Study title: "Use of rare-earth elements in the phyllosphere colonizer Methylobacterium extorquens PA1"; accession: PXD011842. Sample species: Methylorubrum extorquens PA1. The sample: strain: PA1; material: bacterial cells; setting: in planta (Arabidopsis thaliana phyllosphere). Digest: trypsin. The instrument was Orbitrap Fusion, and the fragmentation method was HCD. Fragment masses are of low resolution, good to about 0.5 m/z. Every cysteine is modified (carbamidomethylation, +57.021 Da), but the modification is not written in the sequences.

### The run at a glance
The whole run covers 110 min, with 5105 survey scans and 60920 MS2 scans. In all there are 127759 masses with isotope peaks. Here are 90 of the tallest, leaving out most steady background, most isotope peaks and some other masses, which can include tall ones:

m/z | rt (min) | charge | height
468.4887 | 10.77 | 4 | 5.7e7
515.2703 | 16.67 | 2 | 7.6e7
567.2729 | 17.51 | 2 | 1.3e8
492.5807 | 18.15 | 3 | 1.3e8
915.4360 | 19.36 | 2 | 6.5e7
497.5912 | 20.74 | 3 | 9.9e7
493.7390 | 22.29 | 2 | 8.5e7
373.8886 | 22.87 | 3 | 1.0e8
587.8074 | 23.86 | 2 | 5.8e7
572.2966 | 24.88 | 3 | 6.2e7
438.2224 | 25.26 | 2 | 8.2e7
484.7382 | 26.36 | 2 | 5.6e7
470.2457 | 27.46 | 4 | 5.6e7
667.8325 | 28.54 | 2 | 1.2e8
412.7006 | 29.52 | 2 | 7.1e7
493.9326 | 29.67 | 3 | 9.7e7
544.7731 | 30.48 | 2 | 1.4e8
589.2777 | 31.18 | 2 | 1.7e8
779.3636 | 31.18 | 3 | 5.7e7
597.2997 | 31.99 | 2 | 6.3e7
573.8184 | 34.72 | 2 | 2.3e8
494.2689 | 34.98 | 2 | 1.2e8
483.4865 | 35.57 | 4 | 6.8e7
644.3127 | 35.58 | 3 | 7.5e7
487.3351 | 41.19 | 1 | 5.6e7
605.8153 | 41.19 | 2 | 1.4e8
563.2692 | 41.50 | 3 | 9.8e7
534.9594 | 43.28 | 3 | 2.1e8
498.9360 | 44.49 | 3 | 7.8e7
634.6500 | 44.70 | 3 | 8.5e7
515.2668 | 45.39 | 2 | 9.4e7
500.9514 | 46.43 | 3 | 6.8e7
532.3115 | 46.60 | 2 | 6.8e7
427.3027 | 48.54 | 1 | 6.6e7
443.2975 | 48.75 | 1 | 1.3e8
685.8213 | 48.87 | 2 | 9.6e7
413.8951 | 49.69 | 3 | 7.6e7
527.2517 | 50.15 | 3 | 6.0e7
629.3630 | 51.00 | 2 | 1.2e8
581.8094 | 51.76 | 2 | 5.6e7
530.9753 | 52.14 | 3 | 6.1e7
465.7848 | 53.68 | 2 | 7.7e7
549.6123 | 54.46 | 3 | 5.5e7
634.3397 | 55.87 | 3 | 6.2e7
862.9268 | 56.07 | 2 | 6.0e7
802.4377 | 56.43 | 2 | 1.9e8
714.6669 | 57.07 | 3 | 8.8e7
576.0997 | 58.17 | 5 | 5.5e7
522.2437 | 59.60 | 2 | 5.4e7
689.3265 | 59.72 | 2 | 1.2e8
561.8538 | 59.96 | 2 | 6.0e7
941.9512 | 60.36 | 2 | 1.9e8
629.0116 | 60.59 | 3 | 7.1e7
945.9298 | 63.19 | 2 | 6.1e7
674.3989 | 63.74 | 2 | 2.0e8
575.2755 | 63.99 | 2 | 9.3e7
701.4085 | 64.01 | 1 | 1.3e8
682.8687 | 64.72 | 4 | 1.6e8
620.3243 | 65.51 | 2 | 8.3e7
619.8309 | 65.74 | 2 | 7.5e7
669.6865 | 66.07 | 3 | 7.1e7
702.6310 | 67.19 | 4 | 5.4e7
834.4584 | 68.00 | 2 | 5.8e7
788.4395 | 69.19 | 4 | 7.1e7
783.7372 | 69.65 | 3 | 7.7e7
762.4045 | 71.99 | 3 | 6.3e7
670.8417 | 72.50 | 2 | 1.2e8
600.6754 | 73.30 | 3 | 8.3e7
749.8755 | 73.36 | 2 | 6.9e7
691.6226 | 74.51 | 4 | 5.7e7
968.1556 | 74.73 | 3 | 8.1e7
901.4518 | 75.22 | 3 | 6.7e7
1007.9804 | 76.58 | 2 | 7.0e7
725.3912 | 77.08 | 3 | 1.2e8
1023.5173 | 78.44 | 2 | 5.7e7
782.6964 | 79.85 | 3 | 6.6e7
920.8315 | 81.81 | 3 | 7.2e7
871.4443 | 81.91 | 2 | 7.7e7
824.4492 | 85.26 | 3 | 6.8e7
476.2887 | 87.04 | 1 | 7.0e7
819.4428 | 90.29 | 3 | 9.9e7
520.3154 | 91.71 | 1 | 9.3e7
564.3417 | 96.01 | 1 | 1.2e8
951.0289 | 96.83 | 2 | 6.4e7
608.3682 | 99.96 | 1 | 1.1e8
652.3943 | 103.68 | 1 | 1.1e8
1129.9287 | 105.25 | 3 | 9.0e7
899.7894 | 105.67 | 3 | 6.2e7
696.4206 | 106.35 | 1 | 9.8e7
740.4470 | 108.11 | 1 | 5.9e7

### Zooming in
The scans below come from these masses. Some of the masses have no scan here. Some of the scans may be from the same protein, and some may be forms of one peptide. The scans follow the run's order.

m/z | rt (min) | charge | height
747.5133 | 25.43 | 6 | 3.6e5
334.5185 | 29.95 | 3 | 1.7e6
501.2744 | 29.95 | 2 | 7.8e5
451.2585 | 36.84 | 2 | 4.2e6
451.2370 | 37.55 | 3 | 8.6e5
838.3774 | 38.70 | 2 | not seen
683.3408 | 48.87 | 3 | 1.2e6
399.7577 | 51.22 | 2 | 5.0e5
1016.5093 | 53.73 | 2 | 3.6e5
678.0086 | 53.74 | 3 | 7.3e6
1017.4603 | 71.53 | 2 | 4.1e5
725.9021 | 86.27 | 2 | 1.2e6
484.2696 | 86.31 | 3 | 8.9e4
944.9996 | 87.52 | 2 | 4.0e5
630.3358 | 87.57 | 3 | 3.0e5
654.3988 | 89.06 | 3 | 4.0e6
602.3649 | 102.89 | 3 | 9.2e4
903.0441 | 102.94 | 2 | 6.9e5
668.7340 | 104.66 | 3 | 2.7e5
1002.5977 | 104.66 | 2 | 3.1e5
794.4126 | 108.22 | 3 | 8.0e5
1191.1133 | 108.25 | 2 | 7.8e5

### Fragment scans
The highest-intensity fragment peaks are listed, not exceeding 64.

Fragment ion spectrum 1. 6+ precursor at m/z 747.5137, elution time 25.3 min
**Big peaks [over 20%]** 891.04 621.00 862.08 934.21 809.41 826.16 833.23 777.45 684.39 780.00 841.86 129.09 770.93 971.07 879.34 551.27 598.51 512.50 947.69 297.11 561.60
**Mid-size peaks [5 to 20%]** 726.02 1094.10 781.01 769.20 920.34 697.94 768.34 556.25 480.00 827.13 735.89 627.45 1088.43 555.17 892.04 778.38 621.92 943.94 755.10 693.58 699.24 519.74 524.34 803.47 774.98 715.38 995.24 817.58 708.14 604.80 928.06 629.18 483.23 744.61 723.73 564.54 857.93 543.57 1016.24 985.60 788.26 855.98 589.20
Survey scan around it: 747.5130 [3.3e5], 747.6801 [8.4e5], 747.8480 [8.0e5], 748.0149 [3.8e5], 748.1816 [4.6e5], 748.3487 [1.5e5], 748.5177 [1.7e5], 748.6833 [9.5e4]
Sequence: unidentified

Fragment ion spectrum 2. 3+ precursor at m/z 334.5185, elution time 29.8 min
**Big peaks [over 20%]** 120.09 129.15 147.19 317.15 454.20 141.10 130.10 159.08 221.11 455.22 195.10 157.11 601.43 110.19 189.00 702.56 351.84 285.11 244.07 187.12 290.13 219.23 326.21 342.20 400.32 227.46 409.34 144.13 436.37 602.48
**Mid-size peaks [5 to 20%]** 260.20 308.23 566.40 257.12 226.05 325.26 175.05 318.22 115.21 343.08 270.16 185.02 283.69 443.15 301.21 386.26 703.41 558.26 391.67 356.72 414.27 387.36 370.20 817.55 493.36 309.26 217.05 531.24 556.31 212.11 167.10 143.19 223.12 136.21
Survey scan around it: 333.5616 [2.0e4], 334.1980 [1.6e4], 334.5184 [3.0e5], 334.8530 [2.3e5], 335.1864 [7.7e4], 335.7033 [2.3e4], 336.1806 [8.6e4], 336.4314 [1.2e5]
Sequence: IADTFHGLK
Conf.: 99%
From: Putative aliphatic sulfonates-binding protein (Mchl_3718, B7KX12, Methylorubrum extorquens)
Ions assigned: immonium F = 120.09; y1-H2O = 129.15; y1 = 147.19; y3 = 317.15; y4 = 454.20; a2 = 157.11; y5 = 601.43; immonium H = 110.19; y6 = 702.56; y6 2+ = 351.84; y7 2+ = 409.34; y2 = 260.20; y5 2+ = 301.21; y6 iso1 = 703.41; y7 = 817.55; b2-H2O = 167.10

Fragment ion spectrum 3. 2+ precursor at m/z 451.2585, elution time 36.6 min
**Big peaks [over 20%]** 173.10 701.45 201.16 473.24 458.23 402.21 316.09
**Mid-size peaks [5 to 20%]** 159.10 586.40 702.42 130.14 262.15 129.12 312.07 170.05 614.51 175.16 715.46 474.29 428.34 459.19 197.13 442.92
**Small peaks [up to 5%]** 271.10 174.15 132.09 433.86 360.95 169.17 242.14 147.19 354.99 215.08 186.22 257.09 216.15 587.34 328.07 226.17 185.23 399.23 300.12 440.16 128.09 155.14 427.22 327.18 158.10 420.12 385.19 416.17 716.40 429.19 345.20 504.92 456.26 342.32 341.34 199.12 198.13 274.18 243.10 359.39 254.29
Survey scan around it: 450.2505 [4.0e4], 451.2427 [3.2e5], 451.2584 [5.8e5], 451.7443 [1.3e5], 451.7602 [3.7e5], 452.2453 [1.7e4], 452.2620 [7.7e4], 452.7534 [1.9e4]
Sequence: TVDIAGAVR
Conf.: 99%
From: Putative aliphatic sulfonates-binding protein (Mchl_3718, B7KX12, Methylorubrum extorquens)
Ions assigned: a2 = 173.10; y7 = 701.45; b2 = 201.16; y5 = 473.24; y4 = 402.21; b3 = 316.09; y6 = 586.40; y7 iso1 = 702.42; y1 = 175.16; y5 iso1 = 474.29; y6 iso1 = 587.34; y1-NH3 = 158.10; y3 = 345.20; y5-NH3 = 456.26; y2 = 274.18

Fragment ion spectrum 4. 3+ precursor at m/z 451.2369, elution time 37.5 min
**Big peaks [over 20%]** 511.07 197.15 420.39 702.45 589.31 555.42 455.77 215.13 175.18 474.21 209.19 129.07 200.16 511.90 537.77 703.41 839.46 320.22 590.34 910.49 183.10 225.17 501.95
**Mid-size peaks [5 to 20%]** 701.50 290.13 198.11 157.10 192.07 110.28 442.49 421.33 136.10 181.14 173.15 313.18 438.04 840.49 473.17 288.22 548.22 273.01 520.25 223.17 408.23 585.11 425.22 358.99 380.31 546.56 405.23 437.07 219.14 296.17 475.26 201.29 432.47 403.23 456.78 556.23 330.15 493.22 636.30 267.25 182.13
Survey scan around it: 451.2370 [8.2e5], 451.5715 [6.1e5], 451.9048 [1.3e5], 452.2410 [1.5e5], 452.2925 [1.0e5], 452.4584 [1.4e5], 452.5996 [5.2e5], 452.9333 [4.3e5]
Sequence: EIAQAHLDAIDR
Conf.: 99%
From: Glutamyl-tRNA(Gln) amidotransferase subunit A (gatA, A9W748, Methylorubrum extorquens)
Ions assigned: y7 2+ = 420.39; y6 = 702.45; y5 = 589.31; y10 2+ = 555.42; y8 2+ = 455.77; a2 = 215.13; y1 = 175.18; y4 = 474.21; y6 iso1 = 703.41; y7 = 839.46; y5 iso1 = 590.34; y8 = 910.49; b2-H2O = 225.17; y2 = 290.13; y1-H2O = 157.10; y7 iso1 = 840.49; y9 2+ = 520.25; b4-NH3 = 425.22; b3-H2O = 296.17; y3 = 403.23

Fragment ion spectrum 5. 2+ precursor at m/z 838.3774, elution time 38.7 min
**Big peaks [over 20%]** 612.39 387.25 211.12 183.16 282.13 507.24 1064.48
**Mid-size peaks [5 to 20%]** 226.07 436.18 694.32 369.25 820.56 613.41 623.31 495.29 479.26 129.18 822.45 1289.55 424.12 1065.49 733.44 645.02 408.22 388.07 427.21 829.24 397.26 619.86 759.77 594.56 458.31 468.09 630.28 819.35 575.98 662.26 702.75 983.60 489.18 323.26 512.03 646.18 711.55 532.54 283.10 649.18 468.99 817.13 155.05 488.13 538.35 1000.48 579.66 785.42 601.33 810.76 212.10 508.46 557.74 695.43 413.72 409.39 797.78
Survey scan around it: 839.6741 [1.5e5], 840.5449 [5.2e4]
Sequence: M(ox)M(ox)EAQAQGGQPGAPLAS
Conf.: 99%
From: Protein-export protein SecB (secB, A0A1S1P824, Methylorubrum extorquens)
Ions assigned: y7 = 612.39; y4 = 387.25; b10 = 1064.48; b6 = 694.32; y4-H2O = 369.25; y7 iso1 = 613.41; b5 = 623.31; b4 = 495.29; b7 = 822.45; b13 = 1289.55; b3 = 424.12; b10 iso1 = 1065.49; y4 iso1 = 388.07; p-H2O 2+ = 829.24; y5 = 458.31; b6 iso1 = 695.43

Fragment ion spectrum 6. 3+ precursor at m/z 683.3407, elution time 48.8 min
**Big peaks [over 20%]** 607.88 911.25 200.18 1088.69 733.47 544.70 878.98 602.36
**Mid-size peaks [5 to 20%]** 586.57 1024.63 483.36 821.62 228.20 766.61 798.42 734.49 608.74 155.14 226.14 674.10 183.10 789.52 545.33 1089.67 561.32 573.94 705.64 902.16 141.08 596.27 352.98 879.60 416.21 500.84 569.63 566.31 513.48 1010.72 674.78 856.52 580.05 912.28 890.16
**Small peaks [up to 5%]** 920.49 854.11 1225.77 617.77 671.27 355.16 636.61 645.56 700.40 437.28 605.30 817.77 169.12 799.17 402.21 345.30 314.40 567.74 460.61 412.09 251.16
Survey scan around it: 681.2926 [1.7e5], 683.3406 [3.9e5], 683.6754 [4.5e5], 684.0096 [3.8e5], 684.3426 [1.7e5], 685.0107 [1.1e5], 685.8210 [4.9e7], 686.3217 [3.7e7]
Sequence: NIPQEQIHPAVM(ox)IECPR
Conf.: 99%
From: Protein-export protein SecB (secB, A0A1S1P824, Methylorubrum extorquens)
Ions assigned: y15 3+ = 607.88; y15 2+ = 911.25; a2 = 200.18; y9 = 1088.69; y12 2+ = 733.47; y9 2+ = 544.70; y6 = 821.62; b2 = 228.20; y13 2+ = 798.42; y5 = 674.10; y13-H2O 2+ = 789.52; y9 iso1 = 1089.67; y4 = 561.32; y7 = 920.49; y10 = 1225.77

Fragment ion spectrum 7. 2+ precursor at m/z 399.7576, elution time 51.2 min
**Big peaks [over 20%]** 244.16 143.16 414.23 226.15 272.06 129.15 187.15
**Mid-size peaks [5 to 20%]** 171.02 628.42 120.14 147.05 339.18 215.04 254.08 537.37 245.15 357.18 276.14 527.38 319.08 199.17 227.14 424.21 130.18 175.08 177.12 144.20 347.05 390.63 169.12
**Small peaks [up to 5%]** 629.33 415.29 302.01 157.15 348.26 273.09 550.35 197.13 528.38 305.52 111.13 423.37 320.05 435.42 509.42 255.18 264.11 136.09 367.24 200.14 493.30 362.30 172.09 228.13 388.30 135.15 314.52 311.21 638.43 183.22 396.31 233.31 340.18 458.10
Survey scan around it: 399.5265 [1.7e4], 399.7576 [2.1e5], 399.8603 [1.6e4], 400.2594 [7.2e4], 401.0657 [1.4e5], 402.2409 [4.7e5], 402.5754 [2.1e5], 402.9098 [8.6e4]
Sequence: GLTIGIPK
Conf.: 99%
From: Glutamyl-tRNA(Gln) amidotransferase subunit A (gatA, A9W748, Methylorubrum extorquens)
Ions assigned: y2 or a3 = 244.16; a2 = 143.16; y4 = 414.23; y2-H2O = 226.15; b3 = 272.06; y1-H2O = 129.15; b2 = 171.02; y6 = 628.42; y1 = 147.05; y3-H2O = 339.18; b3-H2O = 254.08; b6-H2O = 537.37; y3 = 357.18; b5-H2O = 424.21; y6 iso1 = 629.33; y4 iso1 = 415.29; b4-H2O = 367.24

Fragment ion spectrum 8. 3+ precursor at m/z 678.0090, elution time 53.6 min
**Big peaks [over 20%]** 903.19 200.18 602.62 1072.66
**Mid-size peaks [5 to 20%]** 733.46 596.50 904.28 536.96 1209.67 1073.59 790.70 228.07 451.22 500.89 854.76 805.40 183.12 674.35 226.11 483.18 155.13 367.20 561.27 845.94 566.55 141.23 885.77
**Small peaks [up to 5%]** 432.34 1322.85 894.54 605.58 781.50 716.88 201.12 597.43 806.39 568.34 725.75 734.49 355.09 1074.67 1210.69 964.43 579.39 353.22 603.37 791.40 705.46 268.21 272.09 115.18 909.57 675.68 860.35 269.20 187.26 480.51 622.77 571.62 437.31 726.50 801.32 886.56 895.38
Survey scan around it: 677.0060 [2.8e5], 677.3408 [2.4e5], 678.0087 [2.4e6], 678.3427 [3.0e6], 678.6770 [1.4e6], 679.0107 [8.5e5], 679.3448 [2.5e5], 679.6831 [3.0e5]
Compared with scan 6, the neutral mass is about 16.00 Da lighter. Recurring here: scan 6's b2, y4 and y5. Moved by the same mass, divided by the ion's charge: scan 6's y6 to 805.40, y9 to 1072.66, y9 2+ to 536.96, y10 to 1209.67, y13 2+ to 790.70.
Sequence: NIPQEQIHPAVMIECPR
Conf.: 99%
From: Protein-export protein SecB (secB, A0A1S1P824, Methylorubrum extorquens)
Ions assigned: y15 2+ = 903.19; a2 = 200.18; y15 3+ = 602.62; y9 = 1072.66; y10-H2O 2+ or y15-H2O 3+ = 596.50; y9 2+ = 536.96; y10 = 1209.67; y9 iso1 = 1073.59; y13 2+ = 790.70; b2 = 228.07; y14 2+ = 854.76; y6 = 805.40; y5 = 674.35; y4 = 561.27; y3 = 432.34; y11 = 1322.85; y2 = 272.09

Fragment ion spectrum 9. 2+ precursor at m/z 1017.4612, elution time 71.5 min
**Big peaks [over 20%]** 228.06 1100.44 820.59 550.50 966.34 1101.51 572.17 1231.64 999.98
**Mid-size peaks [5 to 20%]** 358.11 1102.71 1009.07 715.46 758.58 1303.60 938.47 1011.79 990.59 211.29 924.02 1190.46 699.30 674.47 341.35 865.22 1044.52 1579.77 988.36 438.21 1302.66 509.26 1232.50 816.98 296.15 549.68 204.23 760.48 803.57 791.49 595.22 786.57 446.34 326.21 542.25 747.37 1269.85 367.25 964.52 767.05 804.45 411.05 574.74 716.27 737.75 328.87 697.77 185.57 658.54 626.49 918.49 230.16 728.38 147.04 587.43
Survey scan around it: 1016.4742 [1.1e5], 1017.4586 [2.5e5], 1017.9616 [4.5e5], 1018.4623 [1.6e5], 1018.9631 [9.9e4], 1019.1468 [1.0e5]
Sequence: LNLDEFAMGSSNETSAYGK
Conf.: 99%
From: Glutamyl-tRNA(Gln) amidotransferase subunit A (gatA, A9W748, Methylorubrum extorquens)
Ions assigned: b2 = 228.06; y11 = 1100.44; y11 iso1 = 1101.51; y12 = 1231.64; b6-NH3 = 715.46; y9-H2O = 938.47; b2-NH3 = 211.29; b3 = 341.35; b15-NH3 = 1579.77; y4 or b4-H2O = 438.21; y13 = 1302.66; y12 iso1 = 1232.50; y2 = 204.23; b7 = 803.57; b7-NH3 = 786.57; y3 = 367.25; b6-NH3 iso1 = 716.27; y6 = 626.49; y1 = 147.04

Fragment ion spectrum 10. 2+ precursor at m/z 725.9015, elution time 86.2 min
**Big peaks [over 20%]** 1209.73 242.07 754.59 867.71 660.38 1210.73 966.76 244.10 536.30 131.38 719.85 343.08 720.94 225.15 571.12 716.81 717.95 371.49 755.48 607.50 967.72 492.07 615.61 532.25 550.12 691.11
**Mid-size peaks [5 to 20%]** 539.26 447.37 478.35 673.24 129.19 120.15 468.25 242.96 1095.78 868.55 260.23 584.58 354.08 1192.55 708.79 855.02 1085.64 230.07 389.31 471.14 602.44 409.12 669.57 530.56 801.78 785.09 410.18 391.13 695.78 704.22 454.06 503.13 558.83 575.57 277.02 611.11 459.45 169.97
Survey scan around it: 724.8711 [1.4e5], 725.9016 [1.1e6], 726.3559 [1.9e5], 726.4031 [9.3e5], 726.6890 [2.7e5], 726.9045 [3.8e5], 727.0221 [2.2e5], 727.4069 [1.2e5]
Sequence: IQNEVLFAFELK
Conf.: 99%
From: Protein-export protein SecB (secB, A0A1S1P824, Methylorubrum extorquens)
Ions assigned: y10 = 1209.73; b2 = 242.07; y6 = 754.59; y7 = 867.71; y10 iso1 = 1210.73; y8 = 966.76; y4 = 536.30; b2-NH3 = 225.15; y6 iso1 = 755.48; y5 = 607.50; y8 iso1 = 967.72; y1-H2O = 129.19; immonium F = 120.15; b4-NH3 = 468.25; y9 = 1095.78; y7 iso1 = 868.55; y2 = 260.23; b5 = 584.58; y3 = 389.31; y11 2+ or a6 = 669.57

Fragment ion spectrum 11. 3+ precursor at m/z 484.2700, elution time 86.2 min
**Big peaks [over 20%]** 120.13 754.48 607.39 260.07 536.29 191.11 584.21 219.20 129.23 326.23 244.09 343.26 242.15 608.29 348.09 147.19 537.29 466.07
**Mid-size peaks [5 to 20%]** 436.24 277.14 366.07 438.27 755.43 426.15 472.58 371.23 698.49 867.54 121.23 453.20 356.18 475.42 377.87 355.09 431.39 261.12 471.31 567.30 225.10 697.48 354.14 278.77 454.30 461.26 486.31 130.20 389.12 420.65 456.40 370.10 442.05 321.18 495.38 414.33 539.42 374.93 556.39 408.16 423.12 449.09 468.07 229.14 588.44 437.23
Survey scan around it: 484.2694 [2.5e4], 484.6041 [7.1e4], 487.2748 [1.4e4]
Same neutral mass as scan 10, in a different charge state and at about the same time. The peaks in common include scan 10's b2, b5, y2, y3, y4, y5, y6 and y7.
Sequence: IQNEVLFAFELK
Conf.: 99%
From: Protein-export protein SecB (secB, A0A1S1P824, Methylorubrum extorquens)
Ions assigned: immonium F = 120.13; y6 = 754.48; y5 = 607.39; y2 = 260.07; y4 = 536.29; b5 = 584.21; y1-H2O = 129.23; b2 = 242.15; y5 iso1 = 608.29; y1 = 147.19; y6 iso1 = 755.43; y3-H2O = 371.23; y7 = 867.54; b3 = 356.18; y6 2+ = 377.87; b5-NH3 = 567.30; b2-NH3 = 225.10; b6 = 697.48; y3 = 389.12

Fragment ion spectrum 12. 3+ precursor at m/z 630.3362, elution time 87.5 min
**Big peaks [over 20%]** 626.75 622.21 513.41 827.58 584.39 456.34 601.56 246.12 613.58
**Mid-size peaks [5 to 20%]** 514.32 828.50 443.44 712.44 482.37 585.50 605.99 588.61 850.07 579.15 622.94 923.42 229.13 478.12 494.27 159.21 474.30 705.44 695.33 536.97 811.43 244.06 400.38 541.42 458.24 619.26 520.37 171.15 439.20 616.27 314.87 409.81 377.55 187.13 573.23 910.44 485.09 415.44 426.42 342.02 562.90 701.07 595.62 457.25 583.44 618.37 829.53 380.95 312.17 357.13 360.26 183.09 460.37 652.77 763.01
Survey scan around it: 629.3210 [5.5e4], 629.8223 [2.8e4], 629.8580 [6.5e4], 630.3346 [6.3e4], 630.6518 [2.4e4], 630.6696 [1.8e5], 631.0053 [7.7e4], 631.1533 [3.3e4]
Sequence: WGIIAYASSLDQAGPIAR
Conf.: 99%
From: Glutamyl-tRNA(Gln) amidotransferase subunit A (gatA, A9W748, Methylorubrum extorquens)
Ions assigned: y5 = 513.41; y8 = 827.58; y6 = 584.39; y4 = 456.34; y2 = 246.12; y8 iso1 = 828.50; y7 = 712.44; b2 = 244.06; b5 = 541.42; y4 iso1 = 457.25; b3 = 357.13

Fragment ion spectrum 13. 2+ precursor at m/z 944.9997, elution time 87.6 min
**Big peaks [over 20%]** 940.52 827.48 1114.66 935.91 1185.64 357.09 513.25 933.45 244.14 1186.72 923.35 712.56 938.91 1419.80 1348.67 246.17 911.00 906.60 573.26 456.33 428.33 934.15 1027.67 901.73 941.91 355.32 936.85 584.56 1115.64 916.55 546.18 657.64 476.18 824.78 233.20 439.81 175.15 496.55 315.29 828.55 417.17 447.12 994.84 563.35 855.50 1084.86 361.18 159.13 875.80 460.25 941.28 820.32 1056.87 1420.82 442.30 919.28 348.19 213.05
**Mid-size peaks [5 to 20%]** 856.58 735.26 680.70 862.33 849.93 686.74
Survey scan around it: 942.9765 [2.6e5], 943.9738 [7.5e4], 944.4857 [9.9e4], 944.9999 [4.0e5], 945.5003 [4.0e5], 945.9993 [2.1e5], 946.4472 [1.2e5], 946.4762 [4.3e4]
Same neutral mass as scan 12, in a different charge state and at about the same time. Shared peaks include that scan's b2, b3, y2, y4, y5, y7 and y8.
Sequence: WGIIAYASSLDQAGPIAR
Conf.: 99%
From: Glutamyl-tRNA(Gln) amidotransferase subunit A (gatA, A9W748, Methylorubrum extorquens)
Ions assigned: y9 = 940.52; y8 = 827.48; y11 = 1114.66; p-H2O 2+ = 935.91; y12 = 1185.64; b3 = 357.09; y5 = 513.25; b2 = 244.14; y12 iso1 = 1186.72; y7 = 712.56; y14 = 1419.80; y13 = 1348.67; y2 = 246.17; y4 = 456.33; y10 = 1027.67; y6 or y12-H2O 2+ = 584.56; y11 iso1 = 1115.64; y1 = 175.15; y8 iso1 = 828.55; y14 iso1 = 1420.82; a4 = 442.30; b8 = 862.33

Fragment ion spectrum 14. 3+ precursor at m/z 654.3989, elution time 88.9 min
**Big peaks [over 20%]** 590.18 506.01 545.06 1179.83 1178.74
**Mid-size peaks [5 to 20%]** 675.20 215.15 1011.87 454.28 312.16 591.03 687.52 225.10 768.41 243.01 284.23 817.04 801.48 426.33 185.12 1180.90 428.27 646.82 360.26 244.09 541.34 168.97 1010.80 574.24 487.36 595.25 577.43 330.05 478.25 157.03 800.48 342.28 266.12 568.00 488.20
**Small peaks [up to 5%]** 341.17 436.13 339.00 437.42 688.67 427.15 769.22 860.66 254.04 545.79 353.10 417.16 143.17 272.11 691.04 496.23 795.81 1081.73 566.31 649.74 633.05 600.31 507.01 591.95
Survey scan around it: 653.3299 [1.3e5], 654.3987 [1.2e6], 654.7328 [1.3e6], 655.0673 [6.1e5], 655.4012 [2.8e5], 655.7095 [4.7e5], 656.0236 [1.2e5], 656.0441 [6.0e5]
Sequence: ELSPSVGIPAPILSIALKR
Conf.: 99%
From: Putative aliphatic sulfonates-binding protein (Mchl_3718, B7KX12, Methylorubrum extorquens)
Ions assigned: y11 2+ = 590.18; y9 2+ = 506.01; y16 3+ = 545.06; y11 = 1178.74; y13 2+ = 675.20; a2 = 215.15; b3-H2O = 312.16; y6 = 687.52; b2-H2O = 225.10; y15 2+ = 768.41; b2 = 243.01; y10 2+ = 541.34; y9 = 1010.80; y4 = 487.36; b6-H2O = 595.25; b3 = 330.05; y7 = 800.48; y6 iso1 = 688.67; b5-H2O = 496.23; y10 = 1081.73; y5 = 600.31

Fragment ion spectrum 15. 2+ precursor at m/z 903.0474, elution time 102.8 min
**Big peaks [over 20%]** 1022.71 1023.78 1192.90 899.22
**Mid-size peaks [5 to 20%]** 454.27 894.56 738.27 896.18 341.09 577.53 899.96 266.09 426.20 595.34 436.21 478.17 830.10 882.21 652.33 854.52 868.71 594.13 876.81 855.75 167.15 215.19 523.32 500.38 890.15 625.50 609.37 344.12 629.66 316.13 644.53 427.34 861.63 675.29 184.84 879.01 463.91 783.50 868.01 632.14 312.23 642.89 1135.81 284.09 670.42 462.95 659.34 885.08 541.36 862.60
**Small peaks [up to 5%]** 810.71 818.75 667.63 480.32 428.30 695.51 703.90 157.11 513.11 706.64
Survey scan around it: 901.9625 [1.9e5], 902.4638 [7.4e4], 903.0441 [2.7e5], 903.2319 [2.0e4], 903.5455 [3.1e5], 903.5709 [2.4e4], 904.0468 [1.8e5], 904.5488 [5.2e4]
Compared with scan 14, the neutral mass is about 156.09 Da lighter. Moved by the same mass: scan 14's y7 to 644.53 (y6 here), y9 to 854.52 (y8 here), y11 to 1022.71 (y10 here).
Sequence: ELSPSVGIPAPILSIALK
Conf.: 90%
From: Putative aliphatic sulfonates-binding protein (Mchl_3718, B7KX12, Methylorubrum extorquens)
Ions assigned: y10 = 1022.71; y10 iso1 = 1023.78; y12 = 1192.90; y4-H2O = 426.20; b6-H2O = 595.34; b7-H2O = 652.33; y8 = 854.52; a2 = 215.19; y6 = 644.53; b8 = 783.50; b3-H2O = 312.23; y11 = 1135.81; b7 = 670.42

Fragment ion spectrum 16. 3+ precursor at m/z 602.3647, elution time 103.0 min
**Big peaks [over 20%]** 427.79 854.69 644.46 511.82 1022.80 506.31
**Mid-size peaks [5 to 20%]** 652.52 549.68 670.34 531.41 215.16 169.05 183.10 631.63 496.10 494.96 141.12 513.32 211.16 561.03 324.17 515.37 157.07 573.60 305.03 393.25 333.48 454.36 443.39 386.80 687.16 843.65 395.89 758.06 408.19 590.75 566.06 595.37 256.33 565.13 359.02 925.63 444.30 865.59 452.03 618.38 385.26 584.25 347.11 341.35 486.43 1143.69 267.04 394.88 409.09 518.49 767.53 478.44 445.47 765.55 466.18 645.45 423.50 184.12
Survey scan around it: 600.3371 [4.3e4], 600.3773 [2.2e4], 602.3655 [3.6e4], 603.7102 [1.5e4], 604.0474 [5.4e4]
The same neutral mass as scan 15, in a different charge state and at about the same time. Shared peaks include scan 15's b7, y6, y8 and y10.
Sequence: ELSPSVGIPAPILSIALK
Conf.: 90%
From: Putative aliphatic sulfonates-binding protein (Mchl_3718, B7KX12, Methylorubrum extorquens)
Ions assigned: y8 2+ = 427.79; y8 = 854.69; y6 = 644.46; y10 2+ = 511.82; y10 = 1022.80; b7-H2O = 652.52; b7 = 670.34; y5 = 531.41; a2 = 215.16; b5-H2O = 496.10; y5-H2O = 513.32; b6-H2O = 595.37; y9 = 925.63; b12-H2O = 1143.69; b8-H2O = 765.55; y6 iso1 = 645.45

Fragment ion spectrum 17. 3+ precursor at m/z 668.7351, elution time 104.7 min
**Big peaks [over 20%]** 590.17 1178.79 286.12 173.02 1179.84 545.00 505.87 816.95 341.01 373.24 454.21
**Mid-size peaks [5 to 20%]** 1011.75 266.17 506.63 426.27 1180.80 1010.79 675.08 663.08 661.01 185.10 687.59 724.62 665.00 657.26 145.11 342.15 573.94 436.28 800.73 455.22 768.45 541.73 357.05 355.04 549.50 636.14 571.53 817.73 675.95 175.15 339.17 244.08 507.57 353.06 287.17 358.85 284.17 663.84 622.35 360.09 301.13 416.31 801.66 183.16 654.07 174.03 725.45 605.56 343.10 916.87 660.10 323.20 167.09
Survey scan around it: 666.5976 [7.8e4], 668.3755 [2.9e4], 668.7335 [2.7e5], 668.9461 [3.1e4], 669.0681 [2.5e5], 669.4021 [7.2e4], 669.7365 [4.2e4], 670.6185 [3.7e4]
Against scan 14, the neutral mass is about 43.01 Da heavier. The peaks in common include that scan's y9, y9 2+, y10 2+, y11, y11 2+, y13 2+, y15 2+ and y16 3+. Moved by the same mass: scan 14's b2 to 286.12, b3 to 373.24.
Sequence: (carb)-ELSPSVGIPAPILSIALKR
Conf.: 90%
From: Putative aliphatic sulfonates-binding protein (Mchl_3718, B7KX12, Methylorubrum extorquens)
Ions assigned: y11 2+ = 590.17; y11 = 1178.79; b2 = 286.12; b1 = 173.02; y11 iso1 = 1179.84; y16 3+ = 545.00; y9 2+ = 505.87; y16 2+ = 816.95; b3 = 373.24; y9 = 1010.79; y13 2+ = 675.08; p-H2O 3+ = 663.08; y6 = 687.59; y14 2+ = 724.62; a1 = 145.11; y17 3+ = 573.94; y7 = 800.73; y15 2+ = 768.45; y10 2+ = 541.73; y1 = 175.15; y3 = 416.31; y7 iso1 = 801.66; y18 2+ = 916.87

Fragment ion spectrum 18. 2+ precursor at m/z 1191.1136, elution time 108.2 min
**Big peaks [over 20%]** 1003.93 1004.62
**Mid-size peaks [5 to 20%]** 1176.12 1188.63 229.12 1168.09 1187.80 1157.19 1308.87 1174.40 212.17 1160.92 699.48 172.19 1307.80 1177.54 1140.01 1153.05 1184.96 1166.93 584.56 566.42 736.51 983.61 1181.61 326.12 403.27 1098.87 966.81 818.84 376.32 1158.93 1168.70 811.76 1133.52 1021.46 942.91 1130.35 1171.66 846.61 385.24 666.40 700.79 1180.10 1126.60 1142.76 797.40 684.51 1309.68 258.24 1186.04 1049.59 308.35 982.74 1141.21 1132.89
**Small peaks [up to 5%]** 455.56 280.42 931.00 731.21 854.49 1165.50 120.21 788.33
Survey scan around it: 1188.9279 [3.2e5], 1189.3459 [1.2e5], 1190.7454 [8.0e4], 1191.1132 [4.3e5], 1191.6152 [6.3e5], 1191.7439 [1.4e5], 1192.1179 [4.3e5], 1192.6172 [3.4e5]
Sequence: NGGFPPLYIDPIDFVGLYQQK
Conf.: 99%
From: Protein-export protein SecB (secB, A0A1S1P824, Methylorubrum extorquens)
Ions assigned: y17 2+ = 1003.93; b3 = 229.12; b3-NH3 = 212.17; b2 = 172.19; y11 = 1307.80; y4 = 566.42; y6 = 736.51; y3 = 403.27; b4 = 376.32; b11 = 1171.66; b8 = 846.61; y3-H2O = 385.24; b7-NH3 = 666.40; y2-NH3 = 258.24; y8 = 982.74; immonium F = 120.21

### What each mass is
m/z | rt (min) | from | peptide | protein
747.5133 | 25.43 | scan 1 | no label | -
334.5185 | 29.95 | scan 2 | IADTFHGLK | Putative aliphatic sulfonates-binding protein (B7KX12)
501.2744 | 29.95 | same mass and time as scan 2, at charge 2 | IADTFHGLK | Putative aliphatic sulfonates-binding protein (B7KX12)
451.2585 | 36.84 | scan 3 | TVDIAGAVR | Putative aliphatic sulfonates-binding protein (B7KX12)
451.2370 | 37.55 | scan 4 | EIAQAHLDAIDR | gatA
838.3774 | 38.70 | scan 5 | M(ox)M(ox)EAQAQGGQPGAPLAS | secB
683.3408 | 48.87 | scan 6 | NIPQEQIHPAVM(ox)IECPR | secB
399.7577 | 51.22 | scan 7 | GLTIGIPK | gatA
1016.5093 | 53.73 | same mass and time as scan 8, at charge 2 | NIPQEQIHPAVMIECPR | secB
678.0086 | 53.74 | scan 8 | NIPQEQIHPAVMIECPR | secB
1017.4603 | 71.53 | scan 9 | LNLDEFAMGSSNETSAYGK | gatA
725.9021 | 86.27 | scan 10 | IQNEVLFAFELK | secB
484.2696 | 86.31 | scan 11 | IQNEVLFAFELK | secB
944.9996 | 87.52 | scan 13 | WGIIAYASSLDQAGPIAR | gatA
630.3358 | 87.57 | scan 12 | WGIIAYASSLDQAGPIAR | gatA
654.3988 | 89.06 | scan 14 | ELSPSVGIPAPILSIALKR | Putative aliphatic sulfonates-binding protein (B7KX12)
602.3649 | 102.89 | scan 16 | ELSPSVGIPAPILSIALK | Putative aliphatic sulfonates-binding protein (B7KX12)
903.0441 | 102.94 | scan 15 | ELSPSVGIPAPILSIALK | Putative aliphatic sulfonates-binding protein (B7KX12)
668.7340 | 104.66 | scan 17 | (carb)-ELSPSVGIPAPILSIALKR | Putative aliphatic sulfonates-binding protein (B7KX12)
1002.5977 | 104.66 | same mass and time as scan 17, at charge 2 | (carb)-ELSPSVGIPAPILSIALKR | Putative aliphatic sulfonates-binding protein (B7KX12)
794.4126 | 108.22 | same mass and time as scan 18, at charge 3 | NGGFPPLYIDPIDFVGLYQQK | secB
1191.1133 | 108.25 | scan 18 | NGGFPPLYIDPIDFVGLYQQK | secB

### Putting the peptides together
- Scans 2, 3, 14, 15, 16 and 17: 4 peptides of Putative aliphatic sulfonates-binding protein (Mchl_3718, B7KX12, Methylorubrum extorquens). These scans cover residues 262-280, 299-307 and 312-320 of its 324 residues.
- Scans 4, 7, 9, 12 and 13: 4 peptides of Glutamyl-tRNA(Gln) amidotransferase subunit A (gatA, A9W748, Methylorubrum extorquens). These scans cover residues 25-36, 121-139, 205-222 and 262-269 of its 493 residues.
- Scans 5, 6, 8, 10, 11 and 18: 4 peptides of Protein-export protein SecB (secB, A0A1S1P824, Methylorubrum extorquens). These scans cover residues 79-90, 99-115 and 131-168 of its 168 residues.